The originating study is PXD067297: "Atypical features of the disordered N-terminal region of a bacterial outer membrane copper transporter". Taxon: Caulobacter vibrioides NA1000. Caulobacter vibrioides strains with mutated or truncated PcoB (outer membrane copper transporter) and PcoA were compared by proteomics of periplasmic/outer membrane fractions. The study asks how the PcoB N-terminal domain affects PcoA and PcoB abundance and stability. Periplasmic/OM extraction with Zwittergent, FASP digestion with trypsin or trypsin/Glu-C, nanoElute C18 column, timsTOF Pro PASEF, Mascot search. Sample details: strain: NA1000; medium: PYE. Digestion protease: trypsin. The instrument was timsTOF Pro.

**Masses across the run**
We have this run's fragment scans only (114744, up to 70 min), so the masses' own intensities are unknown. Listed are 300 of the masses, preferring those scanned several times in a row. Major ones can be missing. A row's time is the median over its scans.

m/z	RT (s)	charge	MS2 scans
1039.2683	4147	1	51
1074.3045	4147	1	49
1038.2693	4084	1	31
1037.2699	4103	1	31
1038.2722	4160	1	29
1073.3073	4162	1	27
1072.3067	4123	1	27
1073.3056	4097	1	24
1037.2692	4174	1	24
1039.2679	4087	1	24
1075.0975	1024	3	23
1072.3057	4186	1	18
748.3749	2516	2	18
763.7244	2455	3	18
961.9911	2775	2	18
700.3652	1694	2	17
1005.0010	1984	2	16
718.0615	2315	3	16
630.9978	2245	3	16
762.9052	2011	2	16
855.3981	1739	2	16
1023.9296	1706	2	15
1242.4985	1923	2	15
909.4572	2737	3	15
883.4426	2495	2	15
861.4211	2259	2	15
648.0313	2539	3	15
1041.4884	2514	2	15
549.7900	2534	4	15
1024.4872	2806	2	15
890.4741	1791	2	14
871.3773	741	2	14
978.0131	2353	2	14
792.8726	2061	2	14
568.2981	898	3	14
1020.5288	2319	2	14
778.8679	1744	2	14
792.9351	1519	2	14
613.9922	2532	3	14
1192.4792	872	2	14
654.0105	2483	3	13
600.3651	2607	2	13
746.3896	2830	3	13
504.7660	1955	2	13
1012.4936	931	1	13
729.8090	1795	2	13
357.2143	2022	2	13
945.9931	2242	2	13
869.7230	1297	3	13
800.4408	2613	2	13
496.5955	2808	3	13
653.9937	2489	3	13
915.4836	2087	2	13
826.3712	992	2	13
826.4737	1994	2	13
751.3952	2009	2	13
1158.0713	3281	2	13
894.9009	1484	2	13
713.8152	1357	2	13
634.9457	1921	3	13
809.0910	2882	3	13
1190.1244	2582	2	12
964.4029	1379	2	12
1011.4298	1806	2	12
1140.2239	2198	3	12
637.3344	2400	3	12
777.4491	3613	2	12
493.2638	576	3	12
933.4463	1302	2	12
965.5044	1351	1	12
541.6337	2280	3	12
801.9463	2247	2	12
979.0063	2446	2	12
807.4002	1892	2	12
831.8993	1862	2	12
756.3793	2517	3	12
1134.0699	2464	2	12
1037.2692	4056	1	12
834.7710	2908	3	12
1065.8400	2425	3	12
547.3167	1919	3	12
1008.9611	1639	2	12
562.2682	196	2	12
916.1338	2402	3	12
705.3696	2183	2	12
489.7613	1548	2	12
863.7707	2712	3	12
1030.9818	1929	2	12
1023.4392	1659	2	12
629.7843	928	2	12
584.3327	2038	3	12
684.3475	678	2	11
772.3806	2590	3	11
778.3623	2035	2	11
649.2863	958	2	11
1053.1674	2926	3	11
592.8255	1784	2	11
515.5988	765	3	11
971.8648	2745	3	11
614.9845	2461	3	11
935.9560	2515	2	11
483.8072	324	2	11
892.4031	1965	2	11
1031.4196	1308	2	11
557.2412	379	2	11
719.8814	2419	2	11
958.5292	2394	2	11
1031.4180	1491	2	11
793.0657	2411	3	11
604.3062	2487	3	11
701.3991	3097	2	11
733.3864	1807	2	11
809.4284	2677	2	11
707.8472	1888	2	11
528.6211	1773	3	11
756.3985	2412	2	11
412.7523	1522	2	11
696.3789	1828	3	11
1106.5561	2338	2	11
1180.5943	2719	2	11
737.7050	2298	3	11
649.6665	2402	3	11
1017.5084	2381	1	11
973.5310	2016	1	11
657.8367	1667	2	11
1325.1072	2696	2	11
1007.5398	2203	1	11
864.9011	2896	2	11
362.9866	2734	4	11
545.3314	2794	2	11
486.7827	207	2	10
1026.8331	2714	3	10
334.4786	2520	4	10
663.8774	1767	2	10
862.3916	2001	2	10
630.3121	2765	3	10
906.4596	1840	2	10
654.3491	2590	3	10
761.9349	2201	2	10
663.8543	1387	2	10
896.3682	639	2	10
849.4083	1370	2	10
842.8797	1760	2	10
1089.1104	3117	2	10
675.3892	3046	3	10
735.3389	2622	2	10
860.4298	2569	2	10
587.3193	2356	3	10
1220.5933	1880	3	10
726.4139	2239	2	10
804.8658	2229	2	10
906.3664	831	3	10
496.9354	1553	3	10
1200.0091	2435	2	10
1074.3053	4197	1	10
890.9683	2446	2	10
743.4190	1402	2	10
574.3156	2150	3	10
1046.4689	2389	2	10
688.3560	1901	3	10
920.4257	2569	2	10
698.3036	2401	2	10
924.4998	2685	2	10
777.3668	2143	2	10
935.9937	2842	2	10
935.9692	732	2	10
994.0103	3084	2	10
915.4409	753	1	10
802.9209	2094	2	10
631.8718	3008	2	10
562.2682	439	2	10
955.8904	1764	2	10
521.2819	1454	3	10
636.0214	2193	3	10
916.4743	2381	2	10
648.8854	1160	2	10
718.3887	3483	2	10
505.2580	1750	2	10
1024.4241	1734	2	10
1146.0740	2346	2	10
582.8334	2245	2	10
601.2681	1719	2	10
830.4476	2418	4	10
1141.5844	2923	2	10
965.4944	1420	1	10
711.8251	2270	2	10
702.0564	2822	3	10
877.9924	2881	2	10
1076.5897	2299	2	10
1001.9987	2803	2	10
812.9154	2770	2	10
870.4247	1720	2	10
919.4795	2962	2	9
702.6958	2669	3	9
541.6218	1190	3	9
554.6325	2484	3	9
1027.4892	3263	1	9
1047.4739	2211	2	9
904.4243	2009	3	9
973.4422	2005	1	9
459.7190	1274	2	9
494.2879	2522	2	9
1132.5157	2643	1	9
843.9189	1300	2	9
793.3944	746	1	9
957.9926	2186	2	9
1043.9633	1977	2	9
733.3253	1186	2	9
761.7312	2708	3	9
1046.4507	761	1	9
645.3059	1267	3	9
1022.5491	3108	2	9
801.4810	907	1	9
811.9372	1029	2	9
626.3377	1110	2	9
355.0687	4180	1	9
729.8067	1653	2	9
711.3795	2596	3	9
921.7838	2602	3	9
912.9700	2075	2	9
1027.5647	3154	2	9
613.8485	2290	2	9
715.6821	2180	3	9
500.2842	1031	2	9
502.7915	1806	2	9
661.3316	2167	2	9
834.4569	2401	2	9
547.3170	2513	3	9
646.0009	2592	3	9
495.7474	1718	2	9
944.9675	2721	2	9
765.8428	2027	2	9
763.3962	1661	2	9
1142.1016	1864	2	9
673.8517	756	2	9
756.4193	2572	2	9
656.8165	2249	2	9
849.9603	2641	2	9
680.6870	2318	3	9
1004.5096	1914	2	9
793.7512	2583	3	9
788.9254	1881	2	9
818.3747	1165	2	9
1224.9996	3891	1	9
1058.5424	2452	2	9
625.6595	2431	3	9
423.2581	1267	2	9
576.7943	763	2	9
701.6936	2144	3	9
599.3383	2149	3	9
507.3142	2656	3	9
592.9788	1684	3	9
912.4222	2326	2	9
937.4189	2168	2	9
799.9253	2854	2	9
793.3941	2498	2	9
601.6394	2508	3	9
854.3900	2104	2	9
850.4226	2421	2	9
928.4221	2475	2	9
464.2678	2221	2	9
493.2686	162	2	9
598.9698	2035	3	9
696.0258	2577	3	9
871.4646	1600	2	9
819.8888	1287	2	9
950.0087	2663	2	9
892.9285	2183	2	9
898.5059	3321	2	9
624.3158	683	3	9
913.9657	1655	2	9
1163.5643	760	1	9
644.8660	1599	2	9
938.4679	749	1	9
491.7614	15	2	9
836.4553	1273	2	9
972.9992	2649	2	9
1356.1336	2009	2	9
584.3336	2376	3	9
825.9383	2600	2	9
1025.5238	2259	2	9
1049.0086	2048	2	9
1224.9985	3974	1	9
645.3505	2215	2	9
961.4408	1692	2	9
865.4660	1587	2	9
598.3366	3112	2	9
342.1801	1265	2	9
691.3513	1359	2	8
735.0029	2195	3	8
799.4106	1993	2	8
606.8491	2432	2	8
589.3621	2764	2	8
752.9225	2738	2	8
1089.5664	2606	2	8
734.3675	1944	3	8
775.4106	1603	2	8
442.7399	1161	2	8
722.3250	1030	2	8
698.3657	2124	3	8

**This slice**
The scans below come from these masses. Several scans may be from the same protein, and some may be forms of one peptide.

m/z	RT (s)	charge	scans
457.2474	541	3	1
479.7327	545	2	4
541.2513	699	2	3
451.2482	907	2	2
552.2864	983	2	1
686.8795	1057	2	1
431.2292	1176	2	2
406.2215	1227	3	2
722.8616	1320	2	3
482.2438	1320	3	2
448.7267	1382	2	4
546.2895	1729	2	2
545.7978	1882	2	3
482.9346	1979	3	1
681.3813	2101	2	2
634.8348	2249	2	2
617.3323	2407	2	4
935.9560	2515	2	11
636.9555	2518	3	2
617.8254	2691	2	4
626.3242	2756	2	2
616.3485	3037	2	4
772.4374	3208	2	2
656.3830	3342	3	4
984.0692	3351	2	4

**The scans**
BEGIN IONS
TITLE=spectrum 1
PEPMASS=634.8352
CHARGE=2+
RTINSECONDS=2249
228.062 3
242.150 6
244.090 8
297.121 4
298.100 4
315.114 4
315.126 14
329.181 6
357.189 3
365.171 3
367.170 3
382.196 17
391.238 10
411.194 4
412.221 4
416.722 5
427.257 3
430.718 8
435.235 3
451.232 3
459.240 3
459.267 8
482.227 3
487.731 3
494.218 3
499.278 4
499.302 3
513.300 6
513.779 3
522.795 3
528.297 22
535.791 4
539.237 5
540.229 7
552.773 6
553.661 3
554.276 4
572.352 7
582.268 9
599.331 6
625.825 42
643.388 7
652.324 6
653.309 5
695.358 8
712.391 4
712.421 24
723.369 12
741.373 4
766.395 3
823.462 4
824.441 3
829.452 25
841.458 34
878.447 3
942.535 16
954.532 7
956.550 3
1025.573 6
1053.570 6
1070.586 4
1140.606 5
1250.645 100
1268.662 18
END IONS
Best hit: QDALELAHMLK
Reliability: almost certain
Protein: Methylglutaconyl-CoA hydratase (CCNA_02251, A0A0H3CA75)
Peak labels:
- y3, 391.238
- y4, 528.297
- y5, 599.331
- y6, 712.421
- y7, 841.458
- y8, 954.532
- y9, 1025.573
- y9^2+, 513.300
- y10, 1140.606
- b2, 244.090
- b3, 315.126
- b7, 741.373
- b8, 878.447
- y7-18, 823.462
- y7-17, 824.441
- y7-18^2+, 412.221
- b3-18, 297.121
- b3-17, 298.100
- b4-17, 411.194
- b5-18, 539.237
- b5-17, 540.229
- b6-18, 652.324
- b6-17, 653.309
- b7-18, 723.369
- b8-18^2+, 430.718
- b10-18^2+, 552.773
- p-18^2+, 625.825
- p, 1268.662
- internal ALEL, 427.257
- internal ELAH, 451.232

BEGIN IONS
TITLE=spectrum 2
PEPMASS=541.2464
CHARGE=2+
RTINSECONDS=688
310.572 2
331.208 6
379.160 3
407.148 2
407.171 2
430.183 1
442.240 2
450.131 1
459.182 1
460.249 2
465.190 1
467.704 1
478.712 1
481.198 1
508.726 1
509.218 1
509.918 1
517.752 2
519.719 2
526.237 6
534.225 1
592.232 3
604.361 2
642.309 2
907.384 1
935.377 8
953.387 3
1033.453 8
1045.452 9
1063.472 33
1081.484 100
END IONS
Best hit: VSPEGQEGVR + an aluminium ion in place of three protons (+23.958 Da) (site open)
Reliability: about even
Protein: Methylglutaconyl-CoA hydratase (CCNA_02251, A0A0H3CA75), if the peptide is right
Peak labels:
- y3, 331.208
- y4, 460.249
- b9, 907.384
- y4-18, 442.240
- p, 1081.484

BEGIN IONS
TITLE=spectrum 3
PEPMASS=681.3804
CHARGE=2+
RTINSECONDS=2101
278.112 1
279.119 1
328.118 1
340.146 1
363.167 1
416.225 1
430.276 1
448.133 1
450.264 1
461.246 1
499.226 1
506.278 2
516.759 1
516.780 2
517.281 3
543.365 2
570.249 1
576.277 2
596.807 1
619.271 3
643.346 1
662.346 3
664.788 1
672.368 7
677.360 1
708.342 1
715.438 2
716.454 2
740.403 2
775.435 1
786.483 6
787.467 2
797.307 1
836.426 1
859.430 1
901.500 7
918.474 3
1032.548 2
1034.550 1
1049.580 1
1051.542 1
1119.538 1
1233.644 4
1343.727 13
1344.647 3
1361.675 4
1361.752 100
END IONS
Best hit: KNAFDAATIAALR
Reliability: almost certain
Protein: Methylglutaconyl-CoA hydratase (CCNA_02251, A0A0H3CA75)
Peak labels:
- y4, 430.276
- y5, 543.365
- y7, 715.438
- y8, 786.483
- y9, 901.500
- y12, 1233.644
- b4, 461.246
- b5, 576.277
- p-18^2+, 672.368
- p, 1361.752

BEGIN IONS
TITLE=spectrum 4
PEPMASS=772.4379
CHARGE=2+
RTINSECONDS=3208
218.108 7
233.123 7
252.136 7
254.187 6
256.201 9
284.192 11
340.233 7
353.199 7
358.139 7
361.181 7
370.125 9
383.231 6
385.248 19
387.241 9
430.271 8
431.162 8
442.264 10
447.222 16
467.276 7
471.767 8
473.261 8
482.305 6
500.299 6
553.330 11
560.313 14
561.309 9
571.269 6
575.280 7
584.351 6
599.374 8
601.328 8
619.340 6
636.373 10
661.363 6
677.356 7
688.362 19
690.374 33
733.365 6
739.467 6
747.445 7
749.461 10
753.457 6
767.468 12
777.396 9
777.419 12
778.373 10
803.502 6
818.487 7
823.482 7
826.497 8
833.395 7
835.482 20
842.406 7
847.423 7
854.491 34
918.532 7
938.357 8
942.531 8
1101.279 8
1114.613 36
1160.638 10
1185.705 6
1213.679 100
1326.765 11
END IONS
Best hit: LGLTPATISPYVIQA
Reliability: almost certain
Protein: Methylglutaconyl-CoA hydratase (CCNA_02251, A0A0H3CA75)
Peak labels:
- y4, 430.271
- y6, 690.374
- y7, 777.419
- b3, 284.192
- b4, 385.248
- b5, 482.305
- b6, 553.330
- b8, 767.468
- b9, 854.491
- b11, 1114.613
- b12, 1213.679
- b13, 1326.765
- b7-18, 636.373
- b8-18, 749.461
- a3, 256.201
- a8, 739.467
- a9, 826.497
- internal LTPA, 383.231
- internal SPYV, 447.222

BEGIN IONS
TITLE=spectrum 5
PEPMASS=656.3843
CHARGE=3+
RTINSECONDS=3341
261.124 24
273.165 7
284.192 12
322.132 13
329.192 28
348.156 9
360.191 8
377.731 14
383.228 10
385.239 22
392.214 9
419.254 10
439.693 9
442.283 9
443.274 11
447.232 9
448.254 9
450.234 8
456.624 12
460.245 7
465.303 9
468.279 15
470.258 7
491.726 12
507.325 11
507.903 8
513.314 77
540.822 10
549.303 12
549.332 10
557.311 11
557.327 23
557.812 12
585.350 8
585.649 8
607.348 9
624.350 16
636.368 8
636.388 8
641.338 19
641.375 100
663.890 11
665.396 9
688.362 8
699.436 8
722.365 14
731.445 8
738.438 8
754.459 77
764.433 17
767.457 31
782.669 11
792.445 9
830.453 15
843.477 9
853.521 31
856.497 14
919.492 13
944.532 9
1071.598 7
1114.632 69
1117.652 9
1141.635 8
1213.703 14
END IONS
Relative to scan 4, this peptide measures about 423.27 Da heavier. Shared peaks include scan 4's b3, b4, b8, b11 and b12. Moved by the same mass: that scan's y4 to 853.521 (y8 here).
Best hit: LGLTPATISPYVIQALGPR
Reliability: almost certain
Protein: Methylglutaconyl-CoA hydratase (CCNA_02251, A0A0H3CA75)
Peak labels:
- y3, 329.192
- y4, 442.283
- y5, 513.314
- y6, 641.375
- y7, 754.459
- y7^2+, 377.731
- y8, 853.521
- y10^2+, 557.327
- b3, 284.192
- b4, 385.239
- b8, 767.457
- b11, 1114.632
- b12, 1213.703
- y6-17, 624.350
- b7-18, 636.368
- internal PY, 261.124
- internal SPY, 348.156
- internal PYV, 360.191
- internal LTPA, 383.228
- internal PATIS, 470.258

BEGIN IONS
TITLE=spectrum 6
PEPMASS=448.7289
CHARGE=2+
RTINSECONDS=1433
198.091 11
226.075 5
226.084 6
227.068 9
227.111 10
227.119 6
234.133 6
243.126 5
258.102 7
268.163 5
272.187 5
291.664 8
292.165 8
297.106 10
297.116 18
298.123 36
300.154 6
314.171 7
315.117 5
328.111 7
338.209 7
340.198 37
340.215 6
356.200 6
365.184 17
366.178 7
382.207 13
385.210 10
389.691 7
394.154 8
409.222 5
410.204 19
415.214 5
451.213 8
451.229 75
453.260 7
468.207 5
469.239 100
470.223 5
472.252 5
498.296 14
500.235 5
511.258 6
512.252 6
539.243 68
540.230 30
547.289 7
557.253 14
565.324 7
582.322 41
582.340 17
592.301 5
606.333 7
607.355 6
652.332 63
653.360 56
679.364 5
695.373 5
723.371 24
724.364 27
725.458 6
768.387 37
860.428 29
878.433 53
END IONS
Against scan 1, this peptide measures about 372.21 Da lighter. Shifted by that mass: that scan's y5 to 227.111 (y2 here), y7 to 469.239 (y4 here), y8 to 582.322 (y5 here), y9 to 653.360 (y6 here), y10 to 768.387 (y7 here).
Best hit: QDALELAH
Reliability: almost certain
Protein: Methylglutaconyl-CoA hydratase (CCNA_02251, A0A0H3CA75)
Peak labels:
- y2, 227.111
- y3, 340.198
- y4, 469.239
- y5, 582.322
- y5^2+, 291.664
- y6, 653.360
- y7, 768.387
- b5, 557.253
- y4-18, 451.229
- b2-18, 226.084
- b2-17, 227.068
- b3-18, 297.116
- b4-18, 410.204
- b5-18, 539.243
- b5-17, 540.230
- b6-18, 652.332
- b7-18, 723.371
- internal DAL, 300.154
- internal ALE, 314.171

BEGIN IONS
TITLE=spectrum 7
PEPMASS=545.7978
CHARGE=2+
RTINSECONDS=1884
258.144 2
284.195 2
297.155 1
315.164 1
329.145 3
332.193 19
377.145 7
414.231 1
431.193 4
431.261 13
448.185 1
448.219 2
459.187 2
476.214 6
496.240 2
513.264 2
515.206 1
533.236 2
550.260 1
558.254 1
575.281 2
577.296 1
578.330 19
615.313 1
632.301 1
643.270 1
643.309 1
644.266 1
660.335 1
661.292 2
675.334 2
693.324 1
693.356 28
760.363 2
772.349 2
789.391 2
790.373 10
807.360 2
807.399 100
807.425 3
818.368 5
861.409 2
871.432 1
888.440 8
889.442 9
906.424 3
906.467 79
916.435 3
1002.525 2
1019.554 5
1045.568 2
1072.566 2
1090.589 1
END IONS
Best hit: ALVNDFVGQK
Reliability: almost certain
Protein: Methylglutaconyl-CoA hydratase (CCNA_02251, A0A0H3CA75)
Peak labels:
- y3, 332.193
- y4, 431.261
- y5, 578.330
- y6, 693.356
- y7, 807.399
- y8, 906.467
- y9, 1019.554
- b3, 284.195
- b5, 513.264
- b6, 660.335
- y2-17, 258.144
- y3-17, 315.164
- y4-17, 414.231
- y7-18, 789.391
- y7-17, 790.373
- y8-17, 889.442
- y9-17, 1002.525
- b5-17, 496.240
- b6-17, 643.309
- p, 1090.589
- internal VND, 329.145
- internal NDF, 377.145
- internal VNDF, 476.214

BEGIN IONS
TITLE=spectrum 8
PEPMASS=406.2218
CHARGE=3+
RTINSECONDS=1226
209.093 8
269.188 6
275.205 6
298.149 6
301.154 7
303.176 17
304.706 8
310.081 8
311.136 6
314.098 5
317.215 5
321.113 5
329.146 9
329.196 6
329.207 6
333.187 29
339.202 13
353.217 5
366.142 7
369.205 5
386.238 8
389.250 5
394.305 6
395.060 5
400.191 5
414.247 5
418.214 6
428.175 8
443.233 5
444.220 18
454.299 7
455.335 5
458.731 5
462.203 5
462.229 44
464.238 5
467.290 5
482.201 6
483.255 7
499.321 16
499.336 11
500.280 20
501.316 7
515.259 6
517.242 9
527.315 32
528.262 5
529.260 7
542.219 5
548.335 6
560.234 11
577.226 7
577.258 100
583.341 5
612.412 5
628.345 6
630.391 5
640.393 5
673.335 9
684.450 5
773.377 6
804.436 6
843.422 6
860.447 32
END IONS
Best hit: LDKGLIDESAR
Reliability: almost certain
Protein: Methylglutaconyl-CoA hydratase (CCNA_02251, A0A0H3CA75)
Peak labels:
- y3, 333.187
- y4, 462.229
- y5, 577.258
- y8, 860.447
- b5, 527.315
- b6, 640.393
- y4-18, 444.220
- y5-17, 560.234
- y8-17, 843.422
- b3-18, 339.202
- a5, 499.321

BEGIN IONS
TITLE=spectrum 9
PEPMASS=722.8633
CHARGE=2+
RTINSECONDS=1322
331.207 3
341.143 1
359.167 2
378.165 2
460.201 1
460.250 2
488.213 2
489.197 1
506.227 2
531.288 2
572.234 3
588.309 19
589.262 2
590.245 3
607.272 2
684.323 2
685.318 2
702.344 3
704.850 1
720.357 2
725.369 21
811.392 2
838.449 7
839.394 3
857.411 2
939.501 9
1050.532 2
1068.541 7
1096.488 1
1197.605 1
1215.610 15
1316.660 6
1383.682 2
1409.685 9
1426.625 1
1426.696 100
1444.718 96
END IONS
Best hit: QTFETLHGAEGVR
Reliability: almost certain
Protein: Methylglutaconyl-CoA hydratase (CCNA_02251, A0A0H3CA75)
Peak labels:
- y3, 331.207
- y4, 460.250
- y5, 531.288
- y6, 588.309
- y7, 725.369
- y8, 838.449
- y9, 939.501
- y10, 1068.541
- y11, 1215.610
- y12, 1316.660
- b4, 506.227
- b5, 607.272
- b6, 720.357
- b7, 857.411
- y10-18, 1050.532
- y11-18, 1197.605
- b3-18, 359.167
- b4-18, 488.213
- b4-17, 489.197
- b5-18, 589.262
- b5-17, 590.245
- b6-18, 702.344
- b7-18, 839.394
- p, 1444.718
- internal TFE, 378.165

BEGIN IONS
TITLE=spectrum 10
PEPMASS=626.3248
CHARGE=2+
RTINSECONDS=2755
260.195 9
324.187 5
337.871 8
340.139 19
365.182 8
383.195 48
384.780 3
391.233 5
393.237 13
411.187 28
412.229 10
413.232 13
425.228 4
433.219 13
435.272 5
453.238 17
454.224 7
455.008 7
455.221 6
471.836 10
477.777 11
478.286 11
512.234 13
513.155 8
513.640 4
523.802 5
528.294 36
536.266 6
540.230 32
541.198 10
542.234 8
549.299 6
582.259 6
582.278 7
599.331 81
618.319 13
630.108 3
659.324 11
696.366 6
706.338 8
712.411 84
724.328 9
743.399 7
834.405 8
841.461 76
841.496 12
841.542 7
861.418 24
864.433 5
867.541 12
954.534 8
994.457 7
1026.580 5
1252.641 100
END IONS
Compared with scan 1, this peptide measures about 17.02 Da lighter. Recurring here: that scan's y3, y4, y5, y6, y7 and y8. Shifted by that mass: that scan's b8 to 861.418.
Best hit: [Gln->pyro-Glu]-QDALELAHMLK
Reliability: almost certain
Protein: Methylglutaconyl-CoA hydratase (CCNA_02251, A0A0H3CA75)
Peak labels:
- y2, 260.195
- y3, 391.233
- y4, 528.294
- y5, 599.331
- y6, 712.411
- y7, 841.461
- y8, 954.534
- y8^2+, 477.777
- b4, 411.187
- b5, 540.230
- b8, 861.418
- y7-18^2+, 412.229
- b7-18, 706.338
- a5, 512.234

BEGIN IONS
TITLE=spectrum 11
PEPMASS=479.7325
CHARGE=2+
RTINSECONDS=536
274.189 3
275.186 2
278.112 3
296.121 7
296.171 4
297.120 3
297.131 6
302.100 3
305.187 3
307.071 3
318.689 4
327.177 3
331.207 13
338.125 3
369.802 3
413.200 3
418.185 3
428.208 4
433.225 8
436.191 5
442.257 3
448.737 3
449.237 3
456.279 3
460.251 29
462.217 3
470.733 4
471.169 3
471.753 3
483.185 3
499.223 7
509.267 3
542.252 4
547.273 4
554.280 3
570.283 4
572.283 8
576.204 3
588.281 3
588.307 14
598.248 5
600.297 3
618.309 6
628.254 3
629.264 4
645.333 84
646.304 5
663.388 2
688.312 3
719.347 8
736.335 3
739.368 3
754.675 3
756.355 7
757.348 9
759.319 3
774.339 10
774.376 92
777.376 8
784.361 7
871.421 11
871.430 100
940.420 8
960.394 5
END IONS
Best hit: SPEGQEGVR
Reliability: almost certain
Protein: Methylglutaconyl-CoA hydratase (CCNA_02251, A0A0H3CA75)
Peak labels:
- y2, 274.189
- y3, 331.207
- y4, 460.251
- y5, 588.307
- y6, 645.333
- y7, 774.376
- y8, 871.430
- b5, 499.223
- b6, 628.254
- b8, 784.361
- y7-18, 756.355
- y7-17, 757.348
- b3-18, 296.121
- p-18^2+, 470.733
- internal PEGQEG, 598.248

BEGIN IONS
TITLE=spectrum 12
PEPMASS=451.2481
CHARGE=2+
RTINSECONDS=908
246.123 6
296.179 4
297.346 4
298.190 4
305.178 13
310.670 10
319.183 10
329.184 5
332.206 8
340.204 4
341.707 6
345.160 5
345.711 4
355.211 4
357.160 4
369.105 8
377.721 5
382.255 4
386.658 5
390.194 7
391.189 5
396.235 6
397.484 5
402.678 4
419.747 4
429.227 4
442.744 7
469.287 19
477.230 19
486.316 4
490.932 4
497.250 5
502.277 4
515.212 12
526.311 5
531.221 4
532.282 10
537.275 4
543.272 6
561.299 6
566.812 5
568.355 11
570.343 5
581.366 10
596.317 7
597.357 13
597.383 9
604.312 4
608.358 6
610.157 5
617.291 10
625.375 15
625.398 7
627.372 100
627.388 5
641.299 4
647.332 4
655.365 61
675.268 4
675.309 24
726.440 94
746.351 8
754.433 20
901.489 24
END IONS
Best hit: RKPSWVE
Reliability: highly likely
Protein: Methylglutaconyl-CoA hydratase (CCNA_02251, A0A0H3CA75)
Peak labels:
- y5, 617.291
- b3, 382.255
- b4, 469.287
- b5, 655.365
- b6, 754.433
- b6^2+, 377.721
- b5-18^2+, 319.183
- a5, 627.372
- a6, 726.440
- p, 901.489

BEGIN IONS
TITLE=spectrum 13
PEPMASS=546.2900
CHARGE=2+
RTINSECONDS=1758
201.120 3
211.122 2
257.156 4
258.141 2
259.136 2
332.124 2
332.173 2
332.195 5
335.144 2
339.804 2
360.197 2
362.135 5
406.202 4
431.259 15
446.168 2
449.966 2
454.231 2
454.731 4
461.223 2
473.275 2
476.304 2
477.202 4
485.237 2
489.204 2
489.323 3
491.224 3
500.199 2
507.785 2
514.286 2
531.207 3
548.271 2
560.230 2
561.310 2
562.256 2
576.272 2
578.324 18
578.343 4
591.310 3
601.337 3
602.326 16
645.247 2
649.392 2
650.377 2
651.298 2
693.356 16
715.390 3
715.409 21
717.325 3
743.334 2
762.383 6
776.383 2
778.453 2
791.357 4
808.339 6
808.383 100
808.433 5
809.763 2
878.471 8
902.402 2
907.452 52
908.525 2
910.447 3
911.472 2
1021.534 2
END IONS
Against scan 7, this peptide measures about 0.98 Da heavier. Shared peaks include scan 7's y3, y4, y5 and y6. Moved by the same mass: scan 7's y7 to 808.383, y8 to 907.452.
Best hit: ALVN[Deamidated]DFVGQK
Reliability: almost certain
Protein: Methylglutaconyl-CoA hydratase (CCNA_02251, A0A0H3CA75)
Peak labels:
- y3, 332.195
- y4, 431.259
- y5, 578.324
- y6, 693.356
- y7, 808.383
- y8, 907.452
- y8^2+, 454.231
- y2-17, 258.141
- y5-17, 561.310
- y7-17, 791.357

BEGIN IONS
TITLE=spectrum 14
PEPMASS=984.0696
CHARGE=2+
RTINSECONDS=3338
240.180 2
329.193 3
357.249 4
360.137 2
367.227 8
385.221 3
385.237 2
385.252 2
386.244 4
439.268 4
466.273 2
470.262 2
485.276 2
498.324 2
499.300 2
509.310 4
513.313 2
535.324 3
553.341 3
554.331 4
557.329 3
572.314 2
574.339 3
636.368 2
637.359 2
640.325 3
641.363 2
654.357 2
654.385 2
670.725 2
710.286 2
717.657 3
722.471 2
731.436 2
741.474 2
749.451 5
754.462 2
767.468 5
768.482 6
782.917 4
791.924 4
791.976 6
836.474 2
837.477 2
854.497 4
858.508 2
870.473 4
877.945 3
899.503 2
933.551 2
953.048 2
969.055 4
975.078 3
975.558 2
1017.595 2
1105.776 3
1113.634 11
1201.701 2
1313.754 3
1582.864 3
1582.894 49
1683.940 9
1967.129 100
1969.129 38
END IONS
Same neutral mass as scan 5, in a different charge state and at about the same time. Recurring here: scan 5's b8, y3, y5, y6, y7 and y10^2+.
Best hit: LGLTPATISPYVIQALGPR
Reliability: almost certain
Protein: Methylglutaconyl-CoA hydratase (CCNA_02251, A0A0H3CA75)
Peak labels:
- y3, 329.193
- y5, 513.313
- y6, 641.363
- y7, 754.462
- y10, 1113.634
- y10^2+, 557.329
- y12, 1313.754
- y15, 1582.894
- y16, 1683.940
- b4, 385.252
- b6, 553.341
- b7, 654.385
- b8, 767.468
- b9, 854.497
- b4-18, 367.227
- b6-18, 535.324
- b7-18, 636.368
- b8-18, 749.451
- b9-18, 836.474
- b10-18, 933.551
- a4, 357.249
- p-18^2+, 975.078
- p-17^2+, 975.558
- p, 1967.129
- internal PATIS, 470.262
- b9-18 isotope, 837.477

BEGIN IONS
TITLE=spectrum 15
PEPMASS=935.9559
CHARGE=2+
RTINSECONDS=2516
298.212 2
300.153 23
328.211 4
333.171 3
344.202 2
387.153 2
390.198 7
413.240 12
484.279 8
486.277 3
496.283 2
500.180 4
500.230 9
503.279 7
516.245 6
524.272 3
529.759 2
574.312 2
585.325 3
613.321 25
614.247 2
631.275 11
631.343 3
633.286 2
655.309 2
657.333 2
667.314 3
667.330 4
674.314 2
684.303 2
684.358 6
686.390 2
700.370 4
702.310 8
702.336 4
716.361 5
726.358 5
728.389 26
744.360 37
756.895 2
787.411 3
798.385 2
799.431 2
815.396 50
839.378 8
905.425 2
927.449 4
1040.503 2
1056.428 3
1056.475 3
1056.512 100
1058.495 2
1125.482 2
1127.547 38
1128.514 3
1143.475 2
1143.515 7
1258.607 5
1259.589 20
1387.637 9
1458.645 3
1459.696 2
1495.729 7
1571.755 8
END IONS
Best hit: DALIAEMAPC[Carbamidomethyl]APGAIGDAK
Reliability: almost certain
Protein: Methylglutaconyl-CoA hydratase (CCNA_02251, A0A0H3CA75)
Peak labels:
- y3, 333.171
- y4, 390.198
- y5, 503.279
- y6, 574.312
- y7, 631.343
- y8, 728.389
- y9, 799.431
- y11, 1056.512
- y12, 1127.547
- y13, 1258.607
- y14, 1387.637
- y15, 1458.645
- y16, 1571.755
- b3, 300.153
- b4, 413.240
- b5, 484.279
- b6, 613.321
- b7, 744.360
- b8, 815.396
- b11, 1143.515
- b7-18, 726.358
- a6, 585.325
- a7, 716.361
- p-17^2+, 927.449
- internal ALI, 298.212

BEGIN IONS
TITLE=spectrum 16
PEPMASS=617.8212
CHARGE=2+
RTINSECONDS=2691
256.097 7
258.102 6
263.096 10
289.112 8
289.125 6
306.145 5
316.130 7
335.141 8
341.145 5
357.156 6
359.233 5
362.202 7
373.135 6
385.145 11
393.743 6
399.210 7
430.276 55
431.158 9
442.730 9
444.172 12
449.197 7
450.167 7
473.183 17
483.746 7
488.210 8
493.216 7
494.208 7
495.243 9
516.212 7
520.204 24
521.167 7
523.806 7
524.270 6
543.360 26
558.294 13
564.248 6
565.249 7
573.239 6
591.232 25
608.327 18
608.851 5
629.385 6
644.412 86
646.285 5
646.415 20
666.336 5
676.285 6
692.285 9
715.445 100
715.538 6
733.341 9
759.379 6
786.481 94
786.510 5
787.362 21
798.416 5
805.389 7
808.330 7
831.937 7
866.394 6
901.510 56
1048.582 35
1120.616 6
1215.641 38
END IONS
Against scan 3, the neutral mass is about 127.12 Da lighter. Recurring here: that scan's y4, y5, y7, y8 and y9.
Best hit: N[Deamidated]AFDAATIAALR
Reliability: almost certain
Protein: Methylglutaconyl-CoA hydratase (CCNA_02251, A0A0H3CA75)
Peak labels:
- y3, 359.233
- y4, 430.276
- y5, 543.360
- y6, 644.412
- y7, 715.445
- y8, 786.481
- y8^2+, 393.743
- y9, 901.510
- y10, 1048.582
- b5, 520.204
- b6, 591.232
- b7, 692.285
- b3-18, 316.130
- b4-18, 431.158
- b6-18, 573.239
- b8-18, 787.362
- a3, 306.145

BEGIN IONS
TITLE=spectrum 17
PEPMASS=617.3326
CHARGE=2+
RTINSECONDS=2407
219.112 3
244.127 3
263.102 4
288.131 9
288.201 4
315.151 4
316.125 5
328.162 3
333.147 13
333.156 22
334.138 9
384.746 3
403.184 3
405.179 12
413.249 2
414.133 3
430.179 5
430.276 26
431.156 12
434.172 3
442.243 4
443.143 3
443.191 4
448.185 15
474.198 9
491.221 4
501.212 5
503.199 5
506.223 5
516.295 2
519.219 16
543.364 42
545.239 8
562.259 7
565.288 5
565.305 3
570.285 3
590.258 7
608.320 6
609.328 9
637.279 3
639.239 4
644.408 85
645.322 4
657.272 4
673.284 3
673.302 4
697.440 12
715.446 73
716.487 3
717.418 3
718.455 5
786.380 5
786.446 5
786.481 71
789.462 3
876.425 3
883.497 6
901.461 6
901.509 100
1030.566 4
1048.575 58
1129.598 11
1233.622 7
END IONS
Compared with scan 16, the neutral mass is about 0.98 Da lighter. The peaks in common include scan 16's y4, y5, y6, y7, y8, y9 and y10. Moved by the same mass: that scan's b5 to 519.219, b6 to 590.258.
Best hit: NAFDAATIAALR
Reliability: almost certain
Protein: Methylglutaconyl-CoA hydratase (CCNA_02251, A0A0H3CA75)
Peak labels:
- y2, 288.201
- y4, 430.276
- y5, 543.364
- y6, 644.408
- y7, 715.446
- y8, 786.481
- y9, 901.509
- y10, 1048.575
- b3, 333.156
- b4, 448.185
- b5, 519.219
- b6, 590.258
- y4-17, 413.249
- y7-18, 697.440
- y8-18^2+, 384.746
- y9-18, 883.497
- y10-18, 1030.566
- b3-18, 315.151
- b3-17, 316.125
- b4-18, 430.179
- b4-17, 431.156
- b5-18, 501.212
- b7-18, 673.302
- b8-18, 786.380
- a5, 491.221
- a6, 562.259
- p-18^2+, 608.320
- internal AF, 219.112
- internal AAT, 244.127
- internal FD, 263.102
- internal AFD, 334.138
- internal AFDA, 405.179

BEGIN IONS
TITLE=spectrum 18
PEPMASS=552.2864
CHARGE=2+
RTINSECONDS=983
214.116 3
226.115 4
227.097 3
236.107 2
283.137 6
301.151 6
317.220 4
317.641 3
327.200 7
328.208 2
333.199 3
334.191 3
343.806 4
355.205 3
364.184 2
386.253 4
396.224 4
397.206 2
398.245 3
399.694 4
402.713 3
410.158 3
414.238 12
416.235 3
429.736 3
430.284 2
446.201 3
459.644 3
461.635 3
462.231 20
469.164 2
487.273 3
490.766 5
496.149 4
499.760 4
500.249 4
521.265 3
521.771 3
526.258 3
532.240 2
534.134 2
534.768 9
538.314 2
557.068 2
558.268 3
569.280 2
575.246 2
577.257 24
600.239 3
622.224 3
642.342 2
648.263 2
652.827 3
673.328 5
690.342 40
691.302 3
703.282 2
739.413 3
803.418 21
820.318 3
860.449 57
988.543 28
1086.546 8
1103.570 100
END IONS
Against scan 8, this peptide measures about 113.09 Da lighter. Shared peaks include that scan's y4, y5 and y8. Shifted by that mass: that scan's b5 to 414.238 (b4 here).
Best hit: DKGLIDESAR
Reliability: almost certain
Protein: Methylglutaconyl-CoA hydratase (CCNA_02251, A0A0H3CA75)
Peak labels:
- y4, 462.231
- y5, 577.257
- y6, 690.342
- y8, 860.449
- y9, 988.543
- b3, 301.151
- b4, 414.238
- b6, 642.342
- b3-18, 283.137
- b4-18, 396.224
- b4-17, 397.206
- p, 1103.570

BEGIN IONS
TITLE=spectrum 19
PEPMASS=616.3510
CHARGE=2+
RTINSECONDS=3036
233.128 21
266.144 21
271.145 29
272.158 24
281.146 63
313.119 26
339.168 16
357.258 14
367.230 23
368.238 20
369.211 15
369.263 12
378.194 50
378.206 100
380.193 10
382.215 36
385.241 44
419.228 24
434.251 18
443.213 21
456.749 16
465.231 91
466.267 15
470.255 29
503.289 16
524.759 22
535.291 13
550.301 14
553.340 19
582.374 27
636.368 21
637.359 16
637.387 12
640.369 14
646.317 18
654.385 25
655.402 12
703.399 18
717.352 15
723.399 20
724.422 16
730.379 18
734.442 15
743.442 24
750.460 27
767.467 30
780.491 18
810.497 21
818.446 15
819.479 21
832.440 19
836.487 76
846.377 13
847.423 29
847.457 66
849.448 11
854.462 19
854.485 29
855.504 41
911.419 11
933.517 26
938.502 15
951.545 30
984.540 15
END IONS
Against scan 4, this peptide measures about 312.17 Da lighter. The peaks in common include that scan's b4, b6, b8 and b9. Shifted by that mass: scan 4's y6 to 378.206 (y3 here).
Best hit: LGLTPATISPYV
Reliability: almost certain
Protein: Methylglutaconyl-CoA hydratase (CCNA_02251, A0A0H3CA75)
Peak labels:
- y2, 281.146
- y3, 378.206
- y4, 465.231
- y8, 847.457
- b4, 385.241
- b6, 553.340
- b7, 654.385
- b8, 767.467
- b9, 854.485
- b10, 951.545
- b4-18, 367.230
- b7-18, 636.368
- b9-18, 836.487
- internal GLT, 272.158
- internal GLTP, 369.211

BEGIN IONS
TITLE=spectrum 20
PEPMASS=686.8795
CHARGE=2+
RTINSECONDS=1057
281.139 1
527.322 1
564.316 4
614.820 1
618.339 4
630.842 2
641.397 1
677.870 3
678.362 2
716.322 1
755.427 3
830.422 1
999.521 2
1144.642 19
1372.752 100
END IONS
Best hit: LDKGLIDESARR
Reliability: highly likely
Protein: Methylglutaconyl-CoA hydratase (CCNA_02251, A0A0H3CA75)
Peak labels:
- y5, 618.339
- y10, 1144.642
- b5, 527.322
- b7, 755.427
- y6-17, 716.322
- y9-17, 999.521
- y10-17^2+, 564.316
- p-18^2+, 677.870
- p-17^2+, 678.362
- p, 1372.752

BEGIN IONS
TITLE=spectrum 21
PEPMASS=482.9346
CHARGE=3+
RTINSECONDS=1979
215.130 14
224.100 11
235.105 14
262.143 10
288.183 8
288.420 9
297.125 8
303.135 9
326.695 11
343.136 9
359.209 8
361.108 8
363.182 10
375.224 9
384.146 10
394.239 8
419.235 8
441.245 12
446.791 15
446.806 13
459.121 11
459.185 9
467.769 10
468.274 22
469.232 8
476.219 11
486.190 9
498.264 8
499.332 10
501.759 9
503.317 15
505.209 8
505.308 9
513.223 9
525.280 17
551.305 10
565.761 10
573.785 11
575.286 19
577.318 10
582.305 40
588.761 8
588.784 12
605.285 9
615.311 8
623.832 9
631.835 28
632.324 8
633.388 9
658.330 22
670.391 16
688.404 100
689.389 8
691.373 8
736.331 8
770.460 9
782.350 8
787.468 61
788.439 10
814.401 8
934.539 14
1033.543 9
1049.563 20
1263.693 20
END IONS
Against scan 7, this peptide measures about 356.20 Da heavier. Shifted by that mass: that scan's y3 to 688.404 (y6 here), y4 to 787.468 (y7 here), y5 to 934.539 (y8 here), y6 to 1049.563 (y9 here).
Best hit: ALVNDFVGQKLDK
Reliability: almost certain
Protein: Methylglutaconyl-CoA hydratase (CCNA_02251, A0A0H3CA75)
Peak labels:
- y2, 262.143
- y3, 375.224
- y4, 503.317
- y6, 688.404
- y7, 787.468
- y7^2+, 394.239
- y8, 934.539
- y8^2+, 467.769
- y9, 1049.563
- y9^2+, 525.280
- y10^2+, 582.305
- y11^2+, 631.835
- y6-18, 670.391
- y10-17^2+, 573.785

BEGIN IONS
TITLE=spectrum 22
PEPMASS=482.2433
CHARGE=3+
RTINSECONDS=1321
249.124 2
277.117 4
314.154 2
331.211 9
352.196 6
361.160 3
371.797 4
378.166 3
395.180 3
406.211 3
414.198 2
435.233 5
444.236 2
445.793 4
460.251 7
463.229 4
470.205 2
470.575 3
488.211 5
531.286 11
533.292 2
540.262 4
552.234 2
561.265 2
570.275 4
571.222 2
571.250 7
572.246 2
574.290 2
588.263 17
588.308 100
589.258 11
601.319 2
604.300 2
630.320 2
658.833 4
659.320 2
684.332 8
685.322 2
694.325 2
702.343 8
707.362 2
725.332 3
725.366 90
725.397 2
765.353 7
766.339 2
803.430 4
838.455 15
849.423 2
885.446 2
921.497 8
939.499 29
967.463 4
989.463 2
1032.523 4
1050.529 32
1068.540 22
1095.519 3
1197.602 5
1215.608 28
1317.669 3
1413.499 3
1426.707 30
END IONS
The same neutral mass as scan 9, at another charge and at about the same time. Shared peaks include that scan's y4, y5, y6, y7, y8, y9, y10 and y11.
Best hit: QTFETLHGAEGVR
Reliability: almost certain
Protein: Methylglutaconyl-CoA hydratase (CCNA_02251, A0A0H3CA75)
Peak labels:
- y3, 331.211
- y4, 460.251
- y5, 531.286
- y6, 588.308
- y7, 725.366
- y8, 838.455
- y9, 939.499
- y10, 1068.540
- y11, 1215.608
- y12^2+, 658.833
- y7-18, 707.362
- y10-18, 1050.529
- y11-18, 1197.602
- b4-18, 488.211
- b5-18, 589.258
- b6-18, 702.343
- b9-18, 967.463
- internal TF, 249.124
- internal FE, 277.117
- internal TLH, 352.196
- internal TFE, 378.166

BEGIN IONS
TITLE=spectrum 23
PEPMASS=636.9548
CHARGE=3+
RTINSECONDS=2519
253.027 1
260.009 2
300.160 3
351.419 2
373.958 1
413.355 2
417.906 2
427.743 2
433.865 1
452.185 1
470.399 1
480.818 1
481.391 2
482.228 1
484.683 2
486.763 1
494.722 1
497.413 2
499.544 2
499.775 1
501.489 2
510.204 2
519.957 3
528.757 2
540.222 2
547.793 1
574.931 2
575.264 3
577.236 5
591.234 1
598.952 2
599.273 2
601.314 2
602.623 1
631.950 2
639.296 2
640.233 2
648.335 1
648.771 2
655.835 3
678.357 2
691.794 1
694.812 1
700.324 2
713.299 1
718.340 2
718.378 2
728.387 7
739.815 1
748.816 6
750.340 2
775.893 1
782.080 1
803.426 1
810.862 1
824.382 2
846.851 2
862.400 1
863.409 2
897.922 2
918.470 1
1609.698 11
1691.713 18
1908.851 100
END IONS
Best hit: DALIAEMAPC[Carbamidomethyl]APGAIGDAK plus a calcium ion in place of two protons (+37.947 Da), site not determined
Reliability: less likely
Protein: Methylglutaconyl-CoA hydratase (CCNA_02251, A0A0H3CA75), if the peptide is right
Peak labels:
- y8, 728.387
- y11^2+, 528.757
- y14^2+, 713.299
- y15^2+, 748.816
- y16, 1609.698
- b3, 300.160
- b17, 1691.713
- y15-18^2+, 739.815
- p, 1908.851

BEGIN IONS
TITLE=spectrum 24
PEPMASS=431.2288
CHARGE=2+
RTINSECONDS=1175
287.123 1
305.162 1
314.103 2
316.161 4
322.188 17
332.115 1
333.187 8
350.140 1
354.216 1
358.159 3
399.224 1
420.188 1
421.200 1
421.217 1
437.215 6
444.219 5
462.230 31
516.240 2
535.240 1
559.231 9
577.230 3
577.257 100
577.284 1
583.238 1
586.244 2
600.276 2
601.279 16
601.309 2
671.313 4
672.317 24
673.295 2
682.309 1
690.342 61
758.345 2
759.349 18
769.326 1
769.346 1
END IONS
Best hit: GLIDESAR with an M+1 precursor
Reliability: almost certain
Protein: Methylglutaconyl-CoA hydratase (CCNA_02251, A0A0H3CA75)
Peak labels:
- y3, 333.187
- y4, 462.230
- y5, 577.257
- y6, 690.342
- b4, 399.224
- y3-17, 316.161
- y4-18, 444.219
- internal IDE, 358.159

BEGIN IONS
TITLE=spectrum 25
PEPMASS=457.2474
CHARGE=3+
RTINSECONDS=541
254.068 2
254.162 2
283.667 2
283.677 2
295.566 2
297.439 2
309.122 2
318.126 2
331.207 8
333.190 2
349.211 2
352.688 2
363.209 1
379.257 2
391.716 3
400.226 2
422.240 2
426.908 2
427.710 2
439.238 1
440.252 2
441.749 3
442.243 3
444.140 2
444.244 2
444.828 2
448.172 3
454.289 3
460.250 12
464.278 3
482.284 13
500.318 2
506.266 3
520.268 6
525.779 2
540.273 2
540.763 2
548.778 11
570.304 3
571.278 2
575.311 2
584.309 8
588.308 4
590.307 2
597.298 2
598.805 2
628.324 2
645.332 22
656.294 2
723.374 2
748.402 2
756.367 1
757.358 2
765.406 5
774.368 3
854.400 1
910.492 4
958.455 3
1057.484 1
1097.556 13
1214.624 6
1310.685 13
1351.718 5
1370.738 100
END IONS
Compared with scan 11, the neutral mass is about 411.27 Da heavier. Shared peaks include scan 11's y3, y4, y5, y6 and y7. Shifted by that mass: that scan's b5 to 910.492 (b8 here).
Best hit: RRVSPEGQEGVR
Reliability: almost certain
Protein: Methylglutaconyl-CoA hydratase (CCNA_02251, A0A0H3CA75)
Peak labels:
- y3, 331.207
- y4, 460.250
- y5, 588.308
- y6, 645.332
- y7, 774.368
- y9, 958.455
- b6^2+, 363.209
- b7^2+, 391.716
- b8, 910.492
- b9^2+, 520.268
- b10^2+, 548.778
- y4-18, 442.243
- y5-18, 570.304
- y5-17, 571.278
- y7-18, 756.367
- y8-17, 854.400
- y8-17^2+, 427.710
- y11-17^2+, 598.805
- b4-17, 482.284
- b7-17, 765.406

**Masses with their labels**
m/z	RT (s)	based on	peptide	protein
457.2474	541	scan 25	RRVSPEGQEGVR	Methylglutaconyl-CoA hydratase (A0A0H3CA75)
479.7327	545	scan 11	SPEGQEGVR	Methylglutaconyl-CoA hydratase (A0A0H3CA75)
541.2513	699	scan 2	VSPEGQEGVR with an aluminium ion in place of three protons (+23.958 Da) (unlocalised) (only a guess)	Methylglutaconyl-CoA hydratase (A0A0H3CA75), if the peptide is right
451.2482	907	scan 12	RKPSWVE	Methylglutaconyl-CoA hydratase (A0A0H3CA75)
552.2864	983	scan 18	DKGLIDESAR	Methylglutaconyl-CoA hydratase (A0A0H3CA75)
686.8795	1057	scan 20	LDKGLIDESARR	Methylglutaconyl-CoA hydratase (A0A0H3CA75)
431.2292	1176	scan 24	GLIDESAR with an M+1 precursor	Methylglutaconyl-CoA hydratase (A0A0H3CA75)
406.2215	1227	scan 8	LDKGLIDESAR	Methylglutaconyl-CoA hydratase (A0A0H3CA75)
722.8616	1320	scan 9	QTFETLHGAEGVR	Methylglutaconyl-CoA hydratase (A0A0H3CA75)
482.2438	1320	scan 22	QTFETLHGAEGVR	Methylglutaconyl-CoA hydratase (A0A0H3CA75)
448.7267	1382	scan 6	QDALELAH	Methylglutaconyl-CoA hydratase (A0A0H3CA75)
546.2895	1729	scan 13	ALVN[Deamidated]DFVGQK	Methylglutaconyl-CoA hydratase (A0A0H3CA75)
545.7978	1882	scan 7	ALVNDFVGQK	Methylglutaconyl-CoA hydratase (A0A0H3CA75)
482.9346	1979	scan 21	ALVNDFVGQKLDK	Methylglutaconyl-CoA hydratase (A0A0H3CA75)
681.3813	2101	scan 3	KNAFDAATIAALR	Methylglutaconyl-CoA hydratase (A0A0H3CA75)
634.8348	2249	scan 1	QDALELAHMLK	Methylglutaconyl-CoA hydratase (A0A0H3CA75)
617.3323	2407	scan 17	NAFDAATIAALR	Methylglutaconyl-CoA hydratase (A0A0H3CA75)
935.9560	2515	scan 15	DALIAEMAPC[Carbamidomethyl]APGAIGDAK	Methylglutaconyl-CoA hydratase (A0A0H3CA75)
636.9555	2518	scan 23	DALIAEMAPC[Carbamidomethyl]APGAIGDAK + a calcium ion in place of two protons (+37.947 Da) (site open) (only a guess)	Methylglutaconyl-CoA hydratase (A0A0H3CA75), if the peptide is right
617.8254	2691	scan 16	N[Deamidated]AFDAATIAALR	Methylglutaconyl-CoA hydratase (A0A0H3CA75)
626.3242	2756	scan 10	[Gln->pyro-Glu]-QDALELAHMLK	Methylglutaconyl-CoA hydratase (A0A0H3CA75)
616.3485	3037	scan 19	LGLTPATISPYV	Methylglutaconyl-CoA hydratase (A0A0H3CA75)
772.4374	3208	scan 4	LGLTPATISPYVIQA	Methylglutaconyl-CoA hydratase (A0A0H3CA75)
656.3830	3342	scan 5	LGLTPATISPYVIQALGPR	Methylglutaconyl-CoA hydratase (A0A0H3CA75)
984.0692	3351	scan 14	LGLTPATISPYVIQALGPR	Methylglutaconyl-CoA hydratase (A0A0H3CA75)

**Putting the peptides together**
- Scans 1, 3, 4, 5, 6, 7, 8, 9, 10, 11, 12, 13, 14, 15, 16, 17, 18, 19, 20, 21, 22, 24 and 25: 18 peptides of Methylglutaconyl-CoA hydratase (CCNA_02251, A0A0H3CA75). These scans cover residues 42-67, 100-110, 156-174, 212-252, 256-267 and 273-279 of its 279 residues. Scans 2 and 23 may belong here too.